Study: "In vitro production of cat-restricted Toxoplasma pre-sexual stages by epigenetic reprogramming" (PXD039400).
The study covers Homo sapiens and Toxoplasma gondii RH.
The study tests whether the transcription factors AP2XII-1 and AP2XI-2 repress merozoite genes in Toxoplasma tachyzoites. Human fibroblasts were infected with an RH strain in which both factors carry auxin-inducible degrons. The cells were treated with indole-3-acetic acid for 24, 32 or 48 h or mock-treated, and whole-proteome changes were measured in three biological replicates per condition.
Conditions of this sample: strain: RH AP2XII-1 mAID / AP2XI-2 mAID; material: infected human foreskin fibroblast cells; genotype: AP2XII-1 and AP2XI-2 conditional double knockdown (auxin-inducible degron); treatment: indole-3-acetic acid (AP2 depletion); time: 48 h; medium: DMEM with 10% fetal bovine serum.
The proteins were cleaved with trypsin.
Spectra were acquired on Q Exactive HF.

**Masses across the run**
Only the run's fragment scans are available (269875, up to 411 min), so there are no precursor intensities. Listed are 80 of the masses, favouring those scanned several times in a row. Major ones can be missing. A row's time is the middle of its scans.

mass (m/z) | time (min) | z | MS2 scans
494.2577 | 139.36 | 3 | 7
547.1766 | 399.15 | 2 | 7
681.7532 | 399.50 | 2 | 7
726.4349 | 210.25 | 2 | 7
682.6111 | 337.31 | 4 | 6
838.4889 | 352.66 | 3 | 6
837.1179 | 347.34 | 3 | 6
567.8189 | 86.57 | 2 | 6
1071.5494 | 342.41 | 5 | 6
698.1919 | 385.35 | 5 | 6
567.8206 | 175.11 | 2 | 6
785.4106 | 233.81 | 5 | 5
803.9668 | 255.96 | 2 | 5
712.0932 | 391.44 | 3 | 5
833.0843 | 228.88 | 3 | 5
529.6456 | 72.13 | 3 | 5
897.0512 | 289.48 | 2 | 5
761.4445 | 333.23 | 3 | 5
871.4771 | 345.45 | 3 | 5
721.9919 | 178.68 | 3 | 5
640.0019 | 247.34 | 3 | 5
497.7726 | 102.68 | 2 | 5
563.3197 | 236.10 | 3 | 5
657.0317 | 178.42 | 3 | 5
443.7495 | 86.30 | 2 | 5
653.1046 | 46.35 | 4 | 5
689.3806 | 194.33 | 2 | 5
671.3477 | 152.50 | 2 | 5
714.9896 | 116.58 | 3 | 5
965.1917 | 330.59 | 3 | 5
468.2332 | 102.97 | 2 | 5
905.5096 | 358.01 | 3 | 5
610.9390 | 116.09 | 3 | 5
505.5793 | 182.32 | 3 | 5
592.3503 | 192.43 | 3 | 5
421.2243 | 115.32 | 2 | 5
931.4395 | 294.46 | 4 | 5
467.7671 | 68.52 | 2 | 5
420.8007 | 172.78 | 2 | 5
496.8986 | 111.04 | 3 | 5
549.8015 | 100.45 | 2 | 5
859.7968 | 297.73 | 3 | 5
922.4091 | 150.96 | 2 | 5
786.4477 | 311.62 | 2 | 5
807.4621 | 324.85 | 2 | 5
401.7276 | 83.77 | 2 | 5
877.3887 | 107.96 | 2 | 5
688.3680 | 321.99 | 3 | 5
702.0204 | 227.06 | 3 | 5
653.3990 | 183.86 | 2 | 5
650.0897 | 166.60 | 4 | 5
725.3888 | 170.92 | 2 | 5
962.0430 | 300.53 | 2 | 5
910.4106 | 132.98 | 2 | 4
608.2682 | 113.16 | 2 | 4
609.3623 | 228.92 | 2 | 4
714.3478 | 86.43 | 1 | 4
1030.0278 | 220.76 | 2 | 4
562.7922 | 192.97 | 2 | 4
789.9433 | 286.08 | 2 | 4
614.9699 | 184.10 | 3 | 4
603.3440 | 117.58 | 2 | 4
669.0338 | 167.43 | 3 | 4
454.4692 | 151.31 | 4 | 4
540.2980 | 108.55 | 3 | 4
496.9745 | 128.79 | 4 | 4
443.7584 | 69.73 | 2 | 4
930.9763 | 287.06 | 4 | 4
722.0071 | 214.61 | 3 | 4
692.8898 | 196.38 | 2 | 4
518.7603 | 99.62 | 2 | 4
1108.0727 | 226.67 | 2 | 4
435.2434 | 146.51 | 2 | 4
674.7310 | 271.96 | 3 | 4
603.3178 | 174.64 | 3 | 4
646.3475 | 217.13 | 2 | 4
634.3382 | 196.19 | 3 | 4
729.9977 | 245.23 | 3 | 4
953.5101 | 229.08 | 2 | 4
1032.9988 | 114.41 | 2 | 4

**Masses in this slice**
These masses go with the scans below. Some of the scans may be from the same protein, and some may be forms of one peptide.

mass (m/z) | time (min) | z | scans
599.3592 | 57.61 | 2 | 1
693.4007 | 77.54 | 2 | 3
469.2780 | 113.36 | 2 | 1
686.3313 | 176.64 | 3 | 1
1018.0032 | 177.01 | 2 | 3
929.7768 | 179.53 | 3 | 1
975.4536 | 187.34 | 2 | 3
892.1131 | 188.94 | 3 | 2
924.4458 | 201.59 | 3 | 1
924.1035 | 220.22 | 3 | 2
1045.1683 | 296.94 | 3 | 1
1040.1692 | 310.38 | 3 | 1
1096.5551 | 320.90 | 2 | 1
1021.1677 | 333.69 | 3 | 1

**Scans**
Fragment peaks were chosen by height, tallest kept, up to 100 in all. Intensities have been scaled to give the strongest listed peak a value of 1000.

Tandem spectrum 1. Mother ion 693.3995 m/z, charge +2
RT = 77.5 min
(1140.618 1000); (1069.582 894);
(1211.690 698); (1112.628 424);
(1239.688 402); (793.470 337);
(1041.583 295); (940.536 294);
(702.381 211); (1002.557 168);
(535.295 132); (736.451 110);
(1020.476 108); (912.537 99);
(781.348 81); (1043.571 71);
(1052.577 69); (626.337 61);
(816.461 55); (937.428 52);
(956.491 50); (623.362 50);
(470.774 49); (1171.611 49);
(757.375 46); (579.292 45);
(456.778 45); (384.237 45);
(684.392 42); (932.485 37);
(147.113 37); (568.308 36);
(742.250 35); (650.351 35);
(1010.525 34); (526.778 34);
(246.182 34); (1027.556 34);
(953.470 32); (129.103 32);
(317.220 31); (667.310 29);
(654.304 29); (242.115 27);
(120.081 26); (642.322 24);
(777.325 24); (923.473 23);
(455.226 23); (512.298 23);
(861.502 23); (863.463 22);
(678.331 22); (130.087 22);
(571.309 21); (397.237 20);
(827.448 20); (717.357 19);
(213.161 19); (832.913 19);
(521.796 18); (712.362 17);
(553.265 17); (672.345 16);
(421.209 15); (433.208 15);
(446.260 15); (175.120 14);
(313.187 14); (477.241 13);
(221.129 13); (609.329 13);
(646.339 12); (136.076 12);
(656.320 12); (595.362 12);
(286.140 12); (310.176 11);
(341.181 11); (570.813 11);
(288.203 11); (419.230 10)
Plausible peptides:
  LNRPAALGFEAVK, probability 0.99
From: Putative eukaryotic translation initiation factor 3 subunit 7 (TGRH88_009250, A0A7J6KD95, Toxoplasma gondii)
Annotated peaks: {"1140.618": "b11+", "1069.582": "b10+", "1211.690": "a12+", "1112.628": "a11+", "1239.688": "b12+", "793.470": "b8+", "1041.583": "a10+", "940.536": "b9+", "1002.557": "y10+", "535.295": "b10++", "736.451": "b7+", "816.461": "y8-H2O+", "623.362": "b6+", "470.774": "b9++", "384.237": "b3+", "684.392": "parent-H2O++", "147.113": "y1+", "650.351": "y6+", "526.778": "b10-NH3++", "246.182": "y2+", "129.103": "y1-H2O+", "317.220": "y3+", "120.081": "Imm-F", "130.087": "y1-NH3+", "397.237": "b8++", "446.260": "y4+", "313.187": "AALG internal", "570.813": "b11++"}

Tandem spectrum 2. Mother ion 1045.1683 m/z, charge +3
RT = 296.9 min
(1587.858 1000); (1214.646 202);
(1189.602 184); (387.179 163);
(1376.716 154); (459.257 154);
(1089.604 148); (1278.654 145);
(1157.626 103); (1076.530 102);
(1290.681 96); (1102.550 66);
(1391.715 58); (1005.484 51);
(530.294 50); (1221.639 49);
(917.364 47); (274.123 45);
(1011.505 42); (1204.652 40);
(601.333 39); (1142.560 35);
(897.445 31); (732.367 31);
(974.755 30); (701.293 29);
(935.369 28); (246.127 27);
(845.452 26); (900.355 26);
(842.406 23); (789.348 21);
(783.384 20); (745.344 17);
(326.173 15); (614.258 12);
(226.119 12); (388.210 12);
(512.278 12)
Plausible peptides:
  EQM[Oxidation]LNSSEPIDVAATDQVLAC[Carbamidomethyl]LMAAPQSK, probability 0.90
From: Putative eukaryotic translation initiation factor 3 subunit 7 (TGRH88_009250, A0A7J6KD95, Toxoplasma gondii)
Annotated peaks: {"1189.602": "y11+", "459.257": "y4+", "1076.530": "y10+", "1005.484": "y9+", "530.294": "y5+", "917.364": "b8-H2O+", "274.123": "MAA internal", "601.333": "y6+", "732.367": "y7+", "701.293": "b6-H2O+", "935.369": "b8+", "845.452": "y8+", "326.173": "PID internal", "614.258": "b5-H2O+", "512.278": "y5-H2O+"}

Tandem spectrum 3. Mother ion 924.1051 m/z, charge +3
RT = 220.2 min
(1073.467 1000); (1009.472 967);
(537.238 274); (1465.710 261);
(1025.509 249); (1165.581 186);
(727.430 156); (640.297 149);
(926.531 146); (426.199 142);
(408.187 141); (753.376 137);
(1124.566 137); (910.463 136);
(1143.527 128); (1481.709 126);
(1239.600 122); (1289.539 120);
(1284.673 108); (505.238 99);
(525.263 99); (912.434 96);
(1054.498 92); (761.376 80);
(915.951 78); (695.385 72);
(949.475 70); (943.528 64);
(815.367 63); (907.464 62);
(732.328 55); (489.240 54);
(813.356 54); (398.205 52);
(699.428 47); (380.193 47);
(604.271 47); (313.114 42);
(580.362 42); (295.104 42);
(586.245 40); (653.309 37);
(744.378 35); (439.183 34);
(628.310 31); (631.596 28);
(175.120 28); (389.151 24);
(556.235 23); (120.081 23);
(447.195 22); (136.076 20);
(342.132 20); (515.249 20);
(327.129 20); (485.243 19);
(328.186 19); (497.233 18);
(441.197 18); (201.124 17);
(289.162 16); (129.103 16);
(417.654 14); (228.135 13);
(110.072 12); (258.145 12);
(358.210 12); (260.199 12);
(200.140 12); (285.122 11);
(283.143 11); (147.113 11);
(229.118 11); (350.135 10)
Plausible peptides:
  AN[Ammonia-loss]GSIVDLLTVNETASEPPM[Oxidation]QDAENR, probability 0.35
From: Putative eukaryotic translation initiation factor 3 subunit 7 (TGRH88_009250, A0A7J6KD95, Toxoplasma gondii), if the peptide is right
Annotated peaks: {"1073.467": "y9+", "1009.472": "y18++", "537.238": "y9++", "640.297": "b7+", "426.199": "b5+", "408.187": "b5-H2O+", "753.376": "b8+", "1289.539": "y11+", "505.238": "y9-CH4SO++", "525.263": "b6+", "815.367": "y7-CH4SO+", "732.328": "y6+", "489.240": "y4+", "398.205": "a5+", "604.271": "y5+", "313.114": "b4+", "295.104": "b4-H2O+", "175.120": "y1+", "328.186": "IVD internal", "201.124": "SI internal", "289.162": "y2+", "258.145": "GSI internal", "285.122": "a4+", "229.118": "DL internal"}

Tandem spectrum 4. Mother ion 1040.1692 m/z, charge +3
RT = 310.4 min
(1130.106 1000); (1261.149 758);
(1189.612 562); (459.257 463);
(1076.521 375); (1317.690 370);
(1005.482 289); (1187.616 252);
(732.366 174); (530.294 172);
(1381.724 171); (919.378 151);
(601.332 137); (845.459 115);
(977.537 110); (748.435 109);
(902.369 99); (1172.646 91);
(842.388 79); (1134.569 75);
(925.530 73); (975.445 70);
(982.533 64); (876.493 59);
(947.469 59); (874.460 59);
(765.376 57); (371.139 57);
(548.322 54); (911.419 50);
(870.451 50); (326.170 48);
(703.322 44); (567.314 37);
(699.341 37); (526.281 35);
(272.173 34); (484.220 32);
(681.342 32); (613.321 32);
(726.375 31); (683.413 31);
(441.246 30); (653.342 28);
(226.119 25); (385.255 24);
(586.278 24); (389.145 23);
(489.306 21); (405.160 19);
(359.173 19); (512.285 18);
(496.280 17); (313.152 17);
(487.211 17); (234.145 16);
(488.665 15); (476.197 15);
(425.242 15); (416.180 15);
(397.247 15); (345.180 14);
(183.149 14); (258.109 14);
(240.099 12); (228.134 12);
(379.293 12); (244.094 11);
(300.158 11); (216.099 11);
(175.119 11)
Plausible peptides:
  EQMLNSSEPIDVAATDQVLAC[Carbamidomethyl]LMAAPQSK via the M+1 peak, probability 0.80
  EQMLNSSEPIDVAATDQ[Deamidated]VLAC[Carbamidomethyl]LMAAPQSK, probability 0.05
Either deamidation, or the instrument picked a heavier isotope.
From: Putative eukaryotic translation initiation factor 3 subunit 7 (TGRH88_009250, A0A7J6KD95, Toxoplasma gondii)
Annotated peaks, taking the likeliest candidate: {"1189.612": "y11+", "459.257": "y4+", "1076.521": "y10+", "1005.482": "y9+", "732.366": "y7+", "530.294": "y5+", "919.378": "b8+", "601.332": "y6+", "845.459": "y8+", "902.369": "b8-NH3+", "371.139": "b3-H2O+", "326.170": "PID internal", "567.314": "PIDVAA internal", "484.220": "b4-H2O+", "441.246": "y4-H2O+", "389.145": "b3+", "405.160": "C[Carbamidomethyl]LM internal", "359.173": "MLN internal", "512.285": "y5-H2O+", "496.280": "PIDVA internal", "313.152": "PQS internal", "234.145": "y2+", "476.197": "AC[Carbamidomethyl]LM internal", "425.242": "PIDV internal", "416.180": "ATDQ internal", "345.180": "y3-NH3+", "258.109": "b2+", "240.099": "b2-H2O+"}

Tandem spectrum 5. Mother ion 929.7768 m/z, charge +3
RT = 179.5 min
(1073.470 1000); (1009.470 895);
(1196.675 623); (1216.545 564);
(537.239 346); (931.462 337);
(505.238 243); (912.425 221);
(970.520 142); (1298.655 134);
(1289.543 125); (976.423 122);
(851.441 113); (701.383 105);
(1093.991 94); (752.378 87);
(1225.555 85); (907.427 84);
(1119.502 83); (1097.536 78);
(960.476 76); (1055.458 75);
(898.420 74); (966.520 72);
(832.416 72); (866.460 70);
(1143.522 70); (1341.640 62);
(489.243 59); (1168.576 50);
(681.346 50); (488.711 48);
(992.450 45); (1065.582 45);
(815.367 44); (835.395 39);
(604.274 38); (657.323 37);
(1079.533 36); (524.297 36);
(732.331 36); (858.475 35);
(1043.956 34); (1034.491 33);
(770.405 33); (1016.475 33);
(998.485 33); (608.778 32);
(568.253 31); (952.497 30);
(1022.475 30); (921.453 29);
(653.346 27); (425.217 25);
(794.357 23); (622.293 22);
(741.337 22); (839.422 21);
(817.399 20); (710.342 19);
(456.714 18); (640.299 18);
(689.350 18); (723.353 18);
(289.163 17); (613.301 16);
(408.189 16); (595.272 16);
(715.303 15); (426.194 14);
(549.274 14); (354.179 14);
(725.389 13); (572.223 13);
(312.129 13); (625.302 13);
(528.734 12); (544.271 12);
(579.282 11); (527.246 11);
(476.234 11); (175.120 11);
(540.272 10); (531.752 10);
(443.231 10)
Plausible peptides:
  ANGSIVDLLTVNETASEPPM[Oxidation]QDAENR, probability 0.90
From: Putative eukaryotic translation initiation factor 3 subunit 7 (TGRH88_009250, A0A7J6KD95, Toxoplasma gondii)
Annotated peaks: {"1073.470": "y9+", "1009.470": "y18++", "537.239": "y9++", "505.238": "y9-CH4SO++", "912.425": "y8-CH4SO+", "1289.543": "y11+", "976.423": "y8+", "1225.555": "y11-CH4SO+", "1055.458": "y9-H2O+", "966.520": "b10-H2O+", "866.460": "b9-NH3+", "489.243": "y4+", "488.711": "y8++", "815.367": "y7-CH4SO+", "604.274": "y5+", "657.323": "b7+", "732.331": "y6+", "770.405": "b8+", "425.217": "b5-H2O+", "456.714": "y8-CH4SO++", "640.299": "b7-NH3+", "289.163": "y2+", "715.303": "y6-NH3+", "426.194": "b5-NH3+", "312.129": "b4-H2O+", "175.120": "y1+", "443.231": "b5+"}

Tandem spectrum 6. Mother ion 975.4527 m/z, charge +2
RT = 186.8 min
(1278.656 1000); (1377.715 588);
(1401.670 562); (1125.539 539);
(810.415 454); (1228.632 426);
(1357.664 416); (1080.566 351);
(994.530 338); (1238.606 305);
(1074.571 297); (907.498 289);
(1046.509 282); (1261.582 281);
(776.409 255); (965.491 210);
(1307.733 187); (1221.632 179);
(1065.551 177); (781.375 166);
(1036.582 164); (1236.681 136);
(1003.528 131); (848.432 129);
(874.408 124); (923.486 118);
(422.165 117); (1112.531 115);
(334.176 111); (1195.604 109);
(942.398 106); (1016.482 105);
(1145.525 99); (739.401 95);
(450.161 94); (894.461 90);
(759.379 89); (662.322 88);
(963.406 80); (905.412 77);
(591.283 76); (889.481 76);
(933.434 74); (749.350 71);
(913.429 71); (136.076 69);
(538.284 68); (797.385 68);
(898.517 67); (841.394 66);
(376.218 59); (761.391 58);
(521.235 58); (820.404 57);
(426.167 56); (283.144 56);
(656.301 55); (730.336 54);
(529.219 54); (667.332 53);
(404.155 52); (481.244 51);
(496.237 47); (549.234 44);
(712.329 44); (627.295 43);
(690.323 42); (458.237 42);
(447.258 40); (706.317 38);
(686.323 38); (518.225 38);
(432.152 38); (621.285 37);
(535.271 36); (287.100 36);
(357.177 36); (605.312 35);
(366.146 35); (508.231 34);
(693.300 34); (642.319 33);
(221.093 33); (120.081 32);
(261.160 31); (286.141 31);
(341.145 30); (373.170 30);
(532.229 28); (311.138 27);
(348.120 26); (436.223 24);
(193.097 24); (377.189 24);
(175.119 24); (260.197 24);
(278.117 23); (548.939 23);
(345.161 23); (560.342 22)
Plausible peptides:
  DGGGYVYIC[Carbamidomethyl]ALNEYDIK, probability 0.99
From: Putative eukaryotic translation initiation factor 3 subunit 7 (TGRH88_009250, A0A7J6KD95, Toxoplasma gondii)
Annotated peaks: {"1401.670": "y11+", "1125.539": "y9+", "1238.606": "y10+", "965.491": "y8+", "781.375": "y6+", "422.165": "a5+", "450.161": "b5+", "894.461": "y7+", "136.076": "Imm-Y", "538.284": "y4+", "521.235": "a6+", "667.332": "y5+", "549.234": "b6+", "432.152": "b5-H2O+", "287.100": "b4+", "260.197": "y2+"}

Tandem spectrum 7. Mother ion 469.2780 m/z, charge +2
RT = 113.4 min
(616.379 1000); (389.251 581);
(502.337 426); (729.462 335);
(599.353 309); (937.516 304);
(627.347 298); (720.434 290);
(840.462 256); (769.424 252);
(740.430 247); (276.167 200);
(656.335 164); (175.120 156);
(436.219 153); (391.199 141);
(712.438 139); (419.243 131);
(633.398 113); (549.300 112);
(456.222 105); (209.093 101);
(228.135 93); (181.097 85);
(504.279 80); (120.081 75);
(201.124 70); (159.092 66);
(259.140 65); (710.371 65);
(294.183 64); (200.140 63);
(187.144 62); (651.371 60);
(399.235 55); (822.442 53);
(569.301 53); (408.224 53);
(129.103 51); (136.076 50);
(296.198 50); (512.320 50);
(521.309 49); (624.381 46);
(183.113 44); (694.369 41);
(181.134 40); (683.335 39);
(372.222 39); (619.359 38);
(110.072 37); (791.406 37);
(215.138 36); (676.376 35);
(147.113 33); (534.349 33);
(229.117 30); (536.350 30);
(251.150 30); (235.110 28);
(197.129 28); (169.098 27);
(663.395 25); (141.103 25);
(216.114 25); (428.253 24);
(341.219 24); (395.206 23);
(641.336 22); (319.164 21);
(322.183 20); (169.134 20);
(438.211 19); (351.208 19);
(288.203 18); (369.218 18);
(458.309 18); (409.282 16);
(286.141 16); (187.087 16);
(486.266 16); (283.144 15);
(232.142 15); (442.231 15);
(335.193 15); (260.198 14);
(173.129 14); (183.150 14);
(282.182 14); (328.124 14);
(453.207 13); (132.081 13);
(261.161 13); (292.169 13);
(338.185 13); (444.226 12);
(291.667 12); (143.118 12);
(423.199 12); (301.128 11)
Plausible peptides:
  [Gln->pyro-Glu]-QPINIITR, probability 0.99
From: Putative eukaryotic translation initiation factor 3 subunit 7 (TGRH88_009250, A0A7J6KD95, Toxoplasma gondii)
Annotated peaks: {"616.379": "y5+", "389.251": "y3+", "502.337": "y4+", "729.462": "y6+", "599.353": "y5-NH3+", "276.167": "y2+", "175.120": "y1+", "436.219": "b4+", "712.438": "y6-NH3+", "549.300": "b5+", "209.093": "b2+", "228.135": "IN internal", "181.097": "a2+", "259.140": "y2-NH3+", "294.183": "a3+", "200.140": "IN-CO internal", "187.144": "IT-CO internal", "408.224": "a4+", "521.309": "a5+", "372.222": "y3-NH3+", "215.138": "IT internal", "197.129": "IT-H2O internal", "341.219": "INI internal"}
Likely also present: VEGWPALSLHGDK, charge 3, m/z 470.25; its peaks: y1+ 147.113, b2+ 229.117, b3+ 286.141, y3+ 319.164, y4+ 456.222, y6+ 656.335, y7+ 769.424, y8+ 840.462, y9+ 937.516

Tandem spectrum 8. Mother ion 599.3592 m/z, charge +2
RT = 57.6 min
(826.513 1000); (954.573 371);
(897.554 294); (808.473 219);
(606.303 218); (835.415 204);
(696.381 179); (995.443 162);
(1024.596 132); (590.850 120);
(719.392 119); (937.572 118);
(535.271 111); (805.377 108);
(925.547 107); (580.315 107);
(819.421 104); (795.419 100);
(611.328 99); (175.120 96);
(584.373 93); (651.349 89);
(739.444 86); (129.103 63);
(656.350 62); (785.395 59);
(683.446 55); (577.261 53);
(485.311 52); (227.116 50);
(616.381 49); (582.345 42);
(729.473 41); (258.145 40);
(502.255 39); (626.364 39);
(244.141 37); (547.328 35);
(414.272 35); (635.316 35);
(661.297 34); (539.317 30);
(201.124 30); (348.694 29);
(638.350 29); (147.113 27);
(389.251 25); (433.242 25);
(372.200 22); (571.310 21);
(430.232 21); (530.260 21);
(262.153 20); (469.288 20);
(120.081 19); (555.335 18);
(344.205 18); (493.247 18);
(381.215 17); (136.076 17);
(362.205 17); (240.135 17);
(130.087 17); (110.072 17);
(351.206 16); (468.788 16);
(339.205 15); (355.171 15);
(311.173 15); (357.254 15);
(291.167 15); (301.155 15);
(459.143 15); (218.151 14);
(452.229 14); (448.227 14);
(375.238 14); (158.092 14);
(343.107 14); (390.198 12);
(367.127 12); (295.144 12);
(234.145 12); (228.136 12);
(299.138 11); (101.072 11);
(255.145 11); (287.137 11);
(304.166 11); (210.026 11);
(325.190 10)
Compared with scan 7, the neutral mass is about 260.16 Da heavier. The peaks in common include scan 7's y1+, y3+, y5+ and y6+. Moved by the same mass: that scan's b4+ to 696.381 (b6+ here).
Plausible peptides:
  SRQPINIITR, probability 0.99
From: Putative eukaryotic translation initiation factor 3 subunit 7 (TGRH88_009250, A0A7J6KD95, Toxoplasma gondii)
Annotated peaks: {"826.513": "y7+", "954.573": "y8+", "696.381": "b6+", "590.850": "parent-NH3++", "175.120": "y1+", "485.311": "y4-NH3+", "227.116": "b2-NH3+", "616.381": "y5+", "582.345": "b5+", "729.473": "y6+", "244.141": "b2+", "547.328": "y9-NH3++", "348.694": "b6++", "389.251": "y3+", "372.200": "b3+", "344.205": "a3+", "468.788": "y8-H2O++", "339.205": "QPI internal", "355.171": "b3-NH3+", "452.229": "b4-NH3+", "158.092": "y1-NH3+", "101.072": "Imm-Q", "325.190": "PIN internal"}
Likely also present: EAC[Carbamidomethyl]DLAC[Carbamidomethyl]LSR, charge 2, m/z 597.77; its peaks: y2+ 262.153, y3+ 375.238, y4+ 535.271, y5+ 606.303, y6+ 719.392

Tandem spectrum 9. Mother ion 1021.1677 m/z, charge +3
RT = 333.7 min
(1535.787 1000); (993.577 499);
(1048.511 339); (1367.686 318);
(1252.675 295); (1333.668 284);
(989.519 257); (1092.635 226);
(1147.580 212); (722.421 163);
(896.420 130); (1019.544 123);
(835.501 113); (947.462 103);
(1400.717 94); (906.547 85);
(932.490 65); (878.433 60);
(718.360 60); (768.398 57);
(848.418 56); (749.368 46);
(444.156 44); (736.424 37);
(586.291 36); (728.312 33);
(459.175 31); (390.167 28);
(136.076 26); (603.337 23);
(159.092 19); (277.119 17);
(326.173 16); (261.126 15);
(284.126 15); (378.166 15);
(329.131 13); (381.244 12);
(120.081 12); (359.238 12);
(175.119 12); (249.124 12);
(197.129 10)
Plausible peptides:
  LPVALQNLSSN[Deamidated]FDYYWVTTQDDDLIK via the M+2 peak, probability 0.70
  LPVALQN[Deamidated]LSSNFDYYWVTTQDDDLIK via the M+2 peak, probability 0.10
From: Putative eukaryotic translation initiation factor 3 subunit 7 (TGRH88_009250, A0A7J6KD95, Toxoplasma gondii), if the peptide is right
Annotated peaks, taking the likeliest candidate: {"1048.511": "y9+", "1333.668": "y11+", "1147.580": "y10+", "947.462": "y8+", "1400.717": "b13+", "718.360": "y6+", "736.424": "b7+", "136.076": "Imm-Y", "603.337": "y5+", "159.092": "Imm-W", "381.244": "b4+", "120.081": "Imm-F"}

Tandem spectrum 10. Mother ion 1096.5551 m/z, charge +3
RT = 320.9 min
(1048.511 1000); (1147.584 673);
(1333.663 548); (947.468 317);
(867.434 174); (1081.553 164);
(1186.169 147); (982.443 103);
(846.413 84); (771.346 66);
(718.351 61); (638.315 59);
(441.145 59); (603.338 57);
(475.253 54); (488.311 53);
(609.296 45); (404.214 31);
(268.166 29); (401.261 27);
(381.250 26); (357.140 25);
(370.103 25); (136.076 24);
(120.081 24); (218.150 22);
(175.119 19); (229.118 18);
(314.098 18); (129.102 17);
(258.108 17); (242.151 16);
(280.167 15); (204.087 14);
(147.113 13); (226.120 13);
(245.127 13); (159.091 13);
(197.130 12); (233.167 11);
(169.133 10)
Plausible peptides:
  TKLPVALQNLSSNFDYYWVTTQDDDLIK, probability 0.90
From: Putative eukaryotic translation initiation factor 3 subunit 7 (TGRH88_009250, A0A7J6KD95, Toxoplasma gondii)
Annotated peaks: {"1048.511": "y9+", "1147.584": "y10+", "1333.663": "y11+", "947.468": "y8+", "846.413": "y7+", "718.351": "y6+", "603.338": "y5+", "488.311": "y4+", "268.166": "PVA internal", "381.250": "LPVA internal", "136.076": "Imm-Y", "120.081": "Imm-F", "229.118": "DL internal", "129.102": "y1-H2O+", "242.151": "LQ internal", "147.113": "y1+", "159.091": "Imm-W", "197.130": "PV internal", "169.133": "PV-CO internal"}

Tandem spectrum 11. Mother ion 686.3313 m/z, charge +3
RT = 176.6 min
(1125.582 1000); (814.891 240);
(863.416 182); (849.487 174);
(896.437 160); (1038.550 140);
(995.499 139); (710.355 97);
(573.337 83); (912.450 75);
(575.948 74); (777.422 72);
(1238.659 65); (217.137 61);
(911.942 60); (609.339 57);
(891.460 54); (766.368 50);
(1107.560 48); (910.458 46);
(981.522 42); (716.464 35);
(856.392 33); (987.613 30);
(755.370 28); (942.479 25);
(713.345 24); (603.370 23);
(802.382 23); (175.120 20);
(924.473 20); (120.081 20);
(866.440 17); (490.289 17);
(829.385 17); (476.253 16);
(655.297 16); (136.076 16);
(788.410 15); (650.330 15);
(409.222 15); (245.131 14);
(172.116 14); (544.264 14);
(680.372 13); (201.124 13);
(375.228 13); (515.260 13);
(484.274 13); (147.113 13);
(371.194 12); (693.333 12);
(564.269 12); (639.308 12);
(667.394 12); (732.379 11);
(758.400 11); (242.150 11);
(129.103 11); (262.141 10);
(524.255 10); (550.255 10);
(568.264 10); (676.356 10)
Plausible peptides:
  FSPPPFVEAGDNPASIAYR plus a sodium ion in place of a proton (+21.982 Da), site not determined, probability 0.90
From: Putative eukaryotic translation initiation factor 3 subunit 7 (TGRH88_009250, A0A7J6KD95, Toxoplasma gondii)
Annotated peaks: {"814.891": "y15++", "863.416": "y16++", "912.450": "y17++ iso1", "575.948": "y16+++", "777.422": "y7+", "911.942": "y17++", "609.339": "y5+", "891.460": "y8+", "766.368": "y14++", "175.120": "y1+", "120.081": "Imm-F", "136.076": "Imm-Y", "409.222": "y3+", "680.372": "y6+"}

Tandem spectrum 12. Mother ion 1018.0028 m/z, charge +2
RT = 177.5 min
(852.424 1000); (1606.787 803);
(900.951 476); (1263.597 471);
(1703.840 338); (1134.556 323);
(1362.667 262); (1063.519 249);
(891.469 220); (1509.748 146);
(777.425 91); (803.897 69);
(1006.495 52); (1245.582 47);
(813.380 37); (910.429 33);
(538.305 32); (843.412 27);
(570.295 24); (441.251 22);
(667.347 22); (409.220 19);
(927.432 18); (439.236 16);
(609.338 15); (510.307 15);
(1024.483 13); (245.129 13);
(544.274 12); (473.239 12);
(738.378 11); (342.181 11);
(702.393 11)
Against scan 11, this peptide measures about 21.98 Da lighter. Shared peaks include scan 11's y3+, y5+, y7+ and y8+. Moved by the same mass, divided by the ion's charge: that scan's y15++ to 803.897, y16++ to 852.424, y17++ to 900.951.
Plausible peptides:
  FSPPPFVEAGDNPASIAYR, probability 0.99
From: Putative eukaryotic translation initiation factor 3 subunit 7 (TGRH88_009250, A0A7J6KD95, Toxoplasma gondii)
Annotated peaks: {"852.424": "y16++", "1606.787": "y15+", "900.951": "y17++", "1263.597": "y12+", "1703.840": "y16+", "1134.556": "y11+", "1362.667": "y13+", "1063.519": "y10+", "891.469": "y8+", "1509.748": "y14+", "777.425": "y7+", "803.897": "y15++", "1006.495": "y9+", "1245.582": "y12-H2O+", "538.305": "PPPFV internal", "843.412": "y16-H2O++", "570.295": "PPFVE internal", "441.251": "PPFV internal", "667.347": "PPPFVE internal", "409.220": "y3+", "439.236": "PPPF internal", "609.338": "y5+", "245.129": "PF internal", "544.274": "PFVEA internal", "473.239": "PFVE internal", "342.181": "PPF internal"}

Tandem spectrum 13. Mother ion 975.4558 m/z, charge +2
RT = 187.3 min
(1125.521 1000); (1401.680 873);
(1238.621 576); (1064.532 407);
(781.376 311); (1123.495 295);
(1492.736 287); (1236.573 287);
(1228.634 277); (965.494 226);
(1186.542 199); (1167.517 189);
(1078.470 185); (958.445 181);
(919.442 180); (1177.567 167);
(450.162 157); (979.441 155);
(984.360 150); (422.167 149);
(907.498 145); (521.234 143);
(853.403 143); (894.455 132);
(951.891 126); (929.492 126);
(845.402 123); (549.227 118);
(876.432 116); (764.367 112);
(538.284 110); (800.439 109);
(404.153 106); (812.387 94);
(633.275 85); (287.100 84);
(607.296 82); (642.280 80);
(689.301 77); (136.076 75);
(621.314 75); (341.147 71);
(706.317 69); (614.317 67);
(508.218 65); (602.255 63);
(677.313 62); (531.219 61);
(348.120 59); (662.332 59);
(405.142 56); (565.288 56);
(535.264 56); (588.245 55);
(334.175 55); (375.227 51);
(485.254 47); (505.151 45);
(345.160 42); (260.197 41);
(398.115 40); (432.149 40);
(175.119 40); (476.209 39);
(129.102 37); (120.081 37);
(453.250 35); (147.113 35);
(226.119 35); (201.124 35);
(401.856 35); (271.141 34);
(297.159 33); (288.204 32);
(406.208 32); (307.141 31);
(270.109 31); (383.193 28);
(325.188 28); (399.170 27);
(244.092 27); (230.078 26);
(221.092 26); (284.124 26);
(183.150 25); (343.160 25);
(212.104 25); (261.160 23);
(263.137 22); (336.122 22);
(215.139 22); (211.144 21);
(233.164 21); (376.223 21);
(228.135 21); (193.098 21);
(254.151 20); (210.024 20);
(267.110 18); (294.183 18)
The same precursor as scan 6. Shared peaks include scan 6's y2+, y4+, y6+, y7+, y8+, y9+, y10+ and y11+.
Plausible peptides:
  DGGGYVYIC[Carbamidomethyl]ALNEYDIK, probability 0.99
From: Putative eukaryotic translation initiation factor 3 subunit 7 (TGRH88_009250, A0A7J6KD95, Toxoplasma gondii)
Annotated peaks: {"1125.521": "y9+", "1401.680": "y11+", "1238.621": "y10+", "781.376": "y6+", "965.494": "y8+", "450.162": "b5+", "422.167": "a5+", "521.234": "a6+", "894.455": "y7+", "549.227": "b6+", "876.432": "y7-H2O+", "538.284": "y4+", "287.100": "b4+", "136.076": "Imm-Y", "531.219": "b6-H2O+", "375.227": "y3+", "345.160": "IC[Carbamidomethyl]A internal", "260.197": "y2+", "432.149": "b5-H2O+", "129.102": "y1-H2O+", "147.113": "y1+", "230.078": "b3+", "376.223": "VYI internal"}

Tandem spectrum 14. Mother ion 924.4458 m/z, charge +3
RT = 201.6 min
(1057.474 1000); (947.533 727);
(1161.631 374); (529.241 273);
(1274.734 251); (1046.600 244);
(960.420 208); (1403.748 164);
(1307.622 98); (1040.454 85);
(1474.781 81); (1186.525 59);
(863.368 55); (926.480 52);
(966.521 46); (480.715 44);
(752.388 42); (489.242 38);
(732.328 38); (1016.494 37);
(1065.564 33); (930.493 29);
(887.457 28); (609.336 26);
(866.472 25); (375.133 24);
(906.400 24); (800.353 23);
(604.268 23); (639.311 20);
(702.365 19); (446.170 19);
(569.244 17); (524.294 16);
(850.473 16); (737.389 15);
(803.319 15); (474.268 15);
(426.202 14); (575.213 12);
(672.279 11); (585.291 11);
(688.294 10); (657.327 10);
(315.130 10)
Relative to scan 5, this peptide measures about 15.99 Da lighter. Recurring here: scan 5's b7+, y4+, y5+ and y6+. Shifted by that mass, divided by the ion's charge: that scan's y8+ to 960.420, y8++ to 480.715, y9+ to 1057.474, y9++ to 529.241.
Plausible peptides:
  ANGSIVDLLTVNETASEPPMQDAENR, probability 0.90
From: Putative eukaryotic translation initiation factor 3 subunit 7 (TGRH88_009250, A0A7J6KD95, Toxoplasma gondii)
Annotated peaks: {"1057.474": "y9+", "529.241": "y9++", "960.420": "y8+", "1040.454": "y9-NH3+", "1186.525": "y10+", "863.368": "y7+", "966.521": "b10-H2O+", "480.715": "y8++", "752.388": "b8-H2O+", "489.242": "y4+", "732.328": "y6+", "604.268": "y5+", "639.311": "b7-H2O+", "426.202": "b5-NH3+", "657.327": "b7+", "315.130": "QDA internal"}
Likely also present: MENAELDVPIQSVFTR, charge 2, m/z 924.97; its peaks: b3+ 375.133, b4+ 446.170, b5+ 575.213, y5+ 609.336, b6+ 688.294, y8+ 947.533, y9+ 1046.600, y10+ 1161.631, y12+ 1403.748

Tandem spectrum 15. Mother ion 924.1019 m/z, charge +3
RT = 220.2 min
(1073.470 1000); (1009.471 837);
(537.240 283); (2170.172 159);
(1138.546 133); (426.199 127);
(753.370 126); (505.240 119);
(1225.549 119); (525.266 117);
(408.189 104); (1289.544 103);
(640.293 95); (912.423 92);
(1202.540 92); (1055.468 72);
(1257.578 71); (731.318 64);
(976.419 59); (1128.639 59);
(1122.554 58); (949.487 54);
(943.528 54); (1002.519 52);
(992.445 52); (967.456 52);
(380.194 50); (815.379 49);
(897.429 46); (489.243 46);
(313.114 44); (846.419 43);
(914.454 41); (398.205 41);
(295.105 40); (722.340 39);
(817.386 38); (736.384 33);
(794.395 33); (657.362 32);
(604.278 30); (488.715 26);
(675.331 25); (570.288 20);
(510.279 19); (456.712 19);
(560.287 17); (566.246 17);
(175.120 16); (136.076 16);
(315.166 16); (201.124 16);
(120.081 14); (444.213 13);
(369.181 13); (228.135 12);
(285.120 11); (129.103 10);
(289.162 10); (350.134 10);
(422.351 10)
Against scan 5, the neutral mass is about 17.02 Da lighter. The peaks in common include scan 5's y4+, y5+, y8+, y8++, y9+, y9++, y11+ and y18++. Moved by the same mass: that scan's b5+ to 426.199, b7+ to 640.293, b8+ to 753.370.
Plausible peptides:
  AN[Ammonia-loss]GSIVDLLTVNETASEPPM[Oxidation]QDAENR, probability 0.70
From: Putative eukaryotic translation initiation factor 3 subunit 7 (TGRH88_009250, A0A7J6KD95, Toxoplasma gondii), if the peptide is right
Annotated peaks: {"1073.470": "y9+", "1009.471": "y18++", "537.240": "y9++", "426.199": "b5+", "753.370": "b8+", "505.240": "y9-CH4SO++", "1225.549": "y11-CH4SO+", "525.266": "b6+", "408.189": "b5-H2O+", "1289.544": "y11+", "640.293": "b7+", "912.423": "y8-CH4SO+", "1055.468": "y9-H2O+", "731.318": "y13++", "976.419": "y8+", "949.487": "b10-H2O+", "489.243": "y4+", "313.114": "b4+", "398.205": "a5+", "295.105": "b4-H2O+", "604.278": "y5+", "488.715": "y8++", "456.712": "y8-CH4SO++", "175.120": "y1+", "315.166": "TVN internal", "201.124": "SI internal", "444.213": "TVNE internal", "285.120": "a4+", "289.162": "y2+"}

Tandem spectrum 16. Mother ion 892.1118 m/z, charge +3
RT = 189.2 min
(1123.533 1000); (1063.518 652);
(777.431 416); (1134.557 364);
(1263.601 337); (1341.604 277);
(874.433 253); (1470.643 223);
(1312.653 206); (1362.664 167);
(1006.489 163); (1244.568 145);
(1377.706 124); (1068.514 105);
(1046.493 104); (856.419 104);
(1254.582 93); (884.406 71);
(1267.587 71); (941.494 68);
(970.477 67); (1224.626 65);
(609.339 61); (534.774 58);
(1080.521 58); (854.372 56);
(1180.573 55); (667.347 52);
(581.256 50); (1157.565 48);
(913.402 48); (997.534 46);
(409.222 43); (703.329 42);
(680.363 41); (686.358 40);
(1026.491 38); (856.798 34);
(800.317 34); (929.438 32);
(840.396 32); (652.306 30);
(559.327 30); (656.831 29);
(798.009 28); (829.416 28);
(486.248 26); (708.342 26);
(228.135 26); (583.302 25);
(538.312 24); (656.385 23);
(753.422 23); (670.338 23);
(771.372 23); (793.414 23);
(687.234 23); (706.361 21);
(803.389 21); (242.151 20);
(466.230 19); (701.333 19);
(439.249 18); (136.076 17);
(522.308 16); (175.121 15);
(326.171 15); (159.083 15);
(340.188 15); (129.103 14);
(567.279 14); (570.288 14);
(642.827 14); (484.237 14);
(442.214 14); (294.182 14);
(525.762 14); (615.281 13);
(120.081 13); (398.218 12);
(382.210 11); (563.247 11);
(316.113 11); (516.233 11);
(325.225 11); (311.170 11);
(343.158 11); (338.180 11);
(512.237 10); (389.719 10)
Compared with scan 12, this peptide measures about 639.32 Da heavier. Shared peaks include scan 12's y3+, y5+, y7+, y9+, y10+, y11+, y12+ and y13+.
Plausible peptides:
  GEEPVKFSPPPFVEAGDNPASIAYR, probability 0.99
From: Putative eukaryotic translation initiation factor 3 subunit 7 (TGRH88_009250, A0A7J6KD95, Toxoplasma gondii)
Annotated peaks: {"1063.518": "y10+", "777.431": "y7+", "1134.557": "y11+", "1263.601": "y12+", "874.433": "b8+", "1312.653": "b12+", "1362.664": "y13+", "1006.489": "y9+", "1068.514": "b21-NH3++", "1046.493": "y10-NH3+", "856.419": "b8-H2O+", "609.339": "y5+", "534.774": "b10++", "667.347": "PPPFVE internal", "409.222": "y3+", "680.363": "y6+", "559.327": "PVKFS internal", "656.831": "b12++", "486.248": "b9++", "583.302": "b11++", "706.361": "b13++", "136.076": "Imm-Y", "522.308": "y4+", "175.121": "y1+", "326.171": "EPV internal", "525.762": "b10-H2O++", "120.081": "Imm-F", "316.113": "b3+", "325.225": "PVK internal", "338.180": "y2+", "512.237": "b5+"}

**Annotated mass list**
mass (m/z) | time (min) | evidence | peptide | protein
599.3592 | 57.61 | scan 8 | SRQPINIITR | Putative eukaryotic translation initiation factor 3 subunit 7 (A0A7J6KD95)
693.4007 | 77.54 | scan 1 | LNRPAALGFEAVK | Putative eukaryotic translation initiation factor 3 subunit 7 (A0A7J6KD95)
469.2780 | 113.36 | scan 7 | [Gln->pyro-Glu]-QPINIITR | Putative eukaryotic translation initiation factor 3 subunit 7 (A0A7J6KD95)
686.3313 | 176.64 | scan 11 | FSPPPFVEAGDNPASIAYR, carrying a sodium ion in place of a proton (+21.982 Da) at an undetermined site | Putative eukaryotic translation initiation factor 3 subunit 7 (A0A7J6KD95)
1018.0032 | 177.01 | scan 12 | FSPPPFVEAGDNPASIAYR | Putative eukaryotic translation initiation factor 3 subunit 7 (A0A7J6KD95)
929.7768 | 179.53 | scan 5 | ANGSIVDLLTVNETASEPPM[Oxidation]QDAENR | Putative eukaryotic translation initiation factor 3 subunit 7 (A0A7J6KD95)
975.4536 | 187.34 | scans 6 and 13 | DGGGYVYIC[Carbamidomethyl]ALNEYDIK | Putative eukaryotic translation initiation factor 3 subunit 7 (A0A7J6KD95)
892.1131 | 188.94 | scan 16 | GEEPVKFSPPPFVEAGDNPASIAYR | Putative eukaryotic translation initiation factor 3 subunit 7 (A0A7J6KD95)
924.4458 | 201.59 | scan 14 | ANGSIVDLLTVNETASEPPMQDAENR | Putative eukaryotic translation initiation factor 3 subunit 7 (A0A7J6KD95)
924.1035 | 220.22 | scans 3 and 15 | AN[Ammonia-loss]GSIVDLLTVNETASEPPM[Oxidation]QDAENR (uncertain) | Putative eukaryotic translation initiation factor 3 subunit 7 (A0A7J6KD95), if the peptide is right
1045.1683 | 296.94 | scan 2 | EQM[Oxidation]LNSSEPIDVAATDQVLAC[Carbamidomethyl]LMAAPQSK | Putative eukaryotic translation initiation factor 3 subunit 7 (A0A7J6KD95)
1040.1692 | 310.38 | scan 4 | EQMLNSSEPIDVAATDQVLAC[Carbamidomethyl]LMAAPQSK via the M+1 peak (uncertain) | Putative eukaryotic translation initiation factor 3 subunit 7 (A0A7J6KD95)
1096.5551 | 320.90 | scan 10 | TKLPVALQNLSSNFDYYWVTTQDDDLIK | Putative eukaryotic translation initiation factor 3 subunit 7 (A0A7J6KD95)
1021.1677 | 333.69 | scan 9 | LPVALQNLSSN[Deamidated]FDYYWVTTQDDDLIK via the M+2 peak (uncertain) | Putative eukaryotic translation initiation factor 3 subunit 7 (A0A7J6KD95), if the peptide is right

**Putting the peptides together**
- Scans 1, 2, 4, 5, 6, 7, 8, 10, 11, 12, 13, 14 and 16: 9 peptides of Putative eukaryotic translation initiation factor 3 subunit 7 (TGRH88_009250, A0A7J6KD95, Toxoplasma gondii). These scans cover residues 601-657, 676-714, 727-751, 769-778 and 819-835 of its 2203 residues. Scans 3, 9 and 15 may belong here too.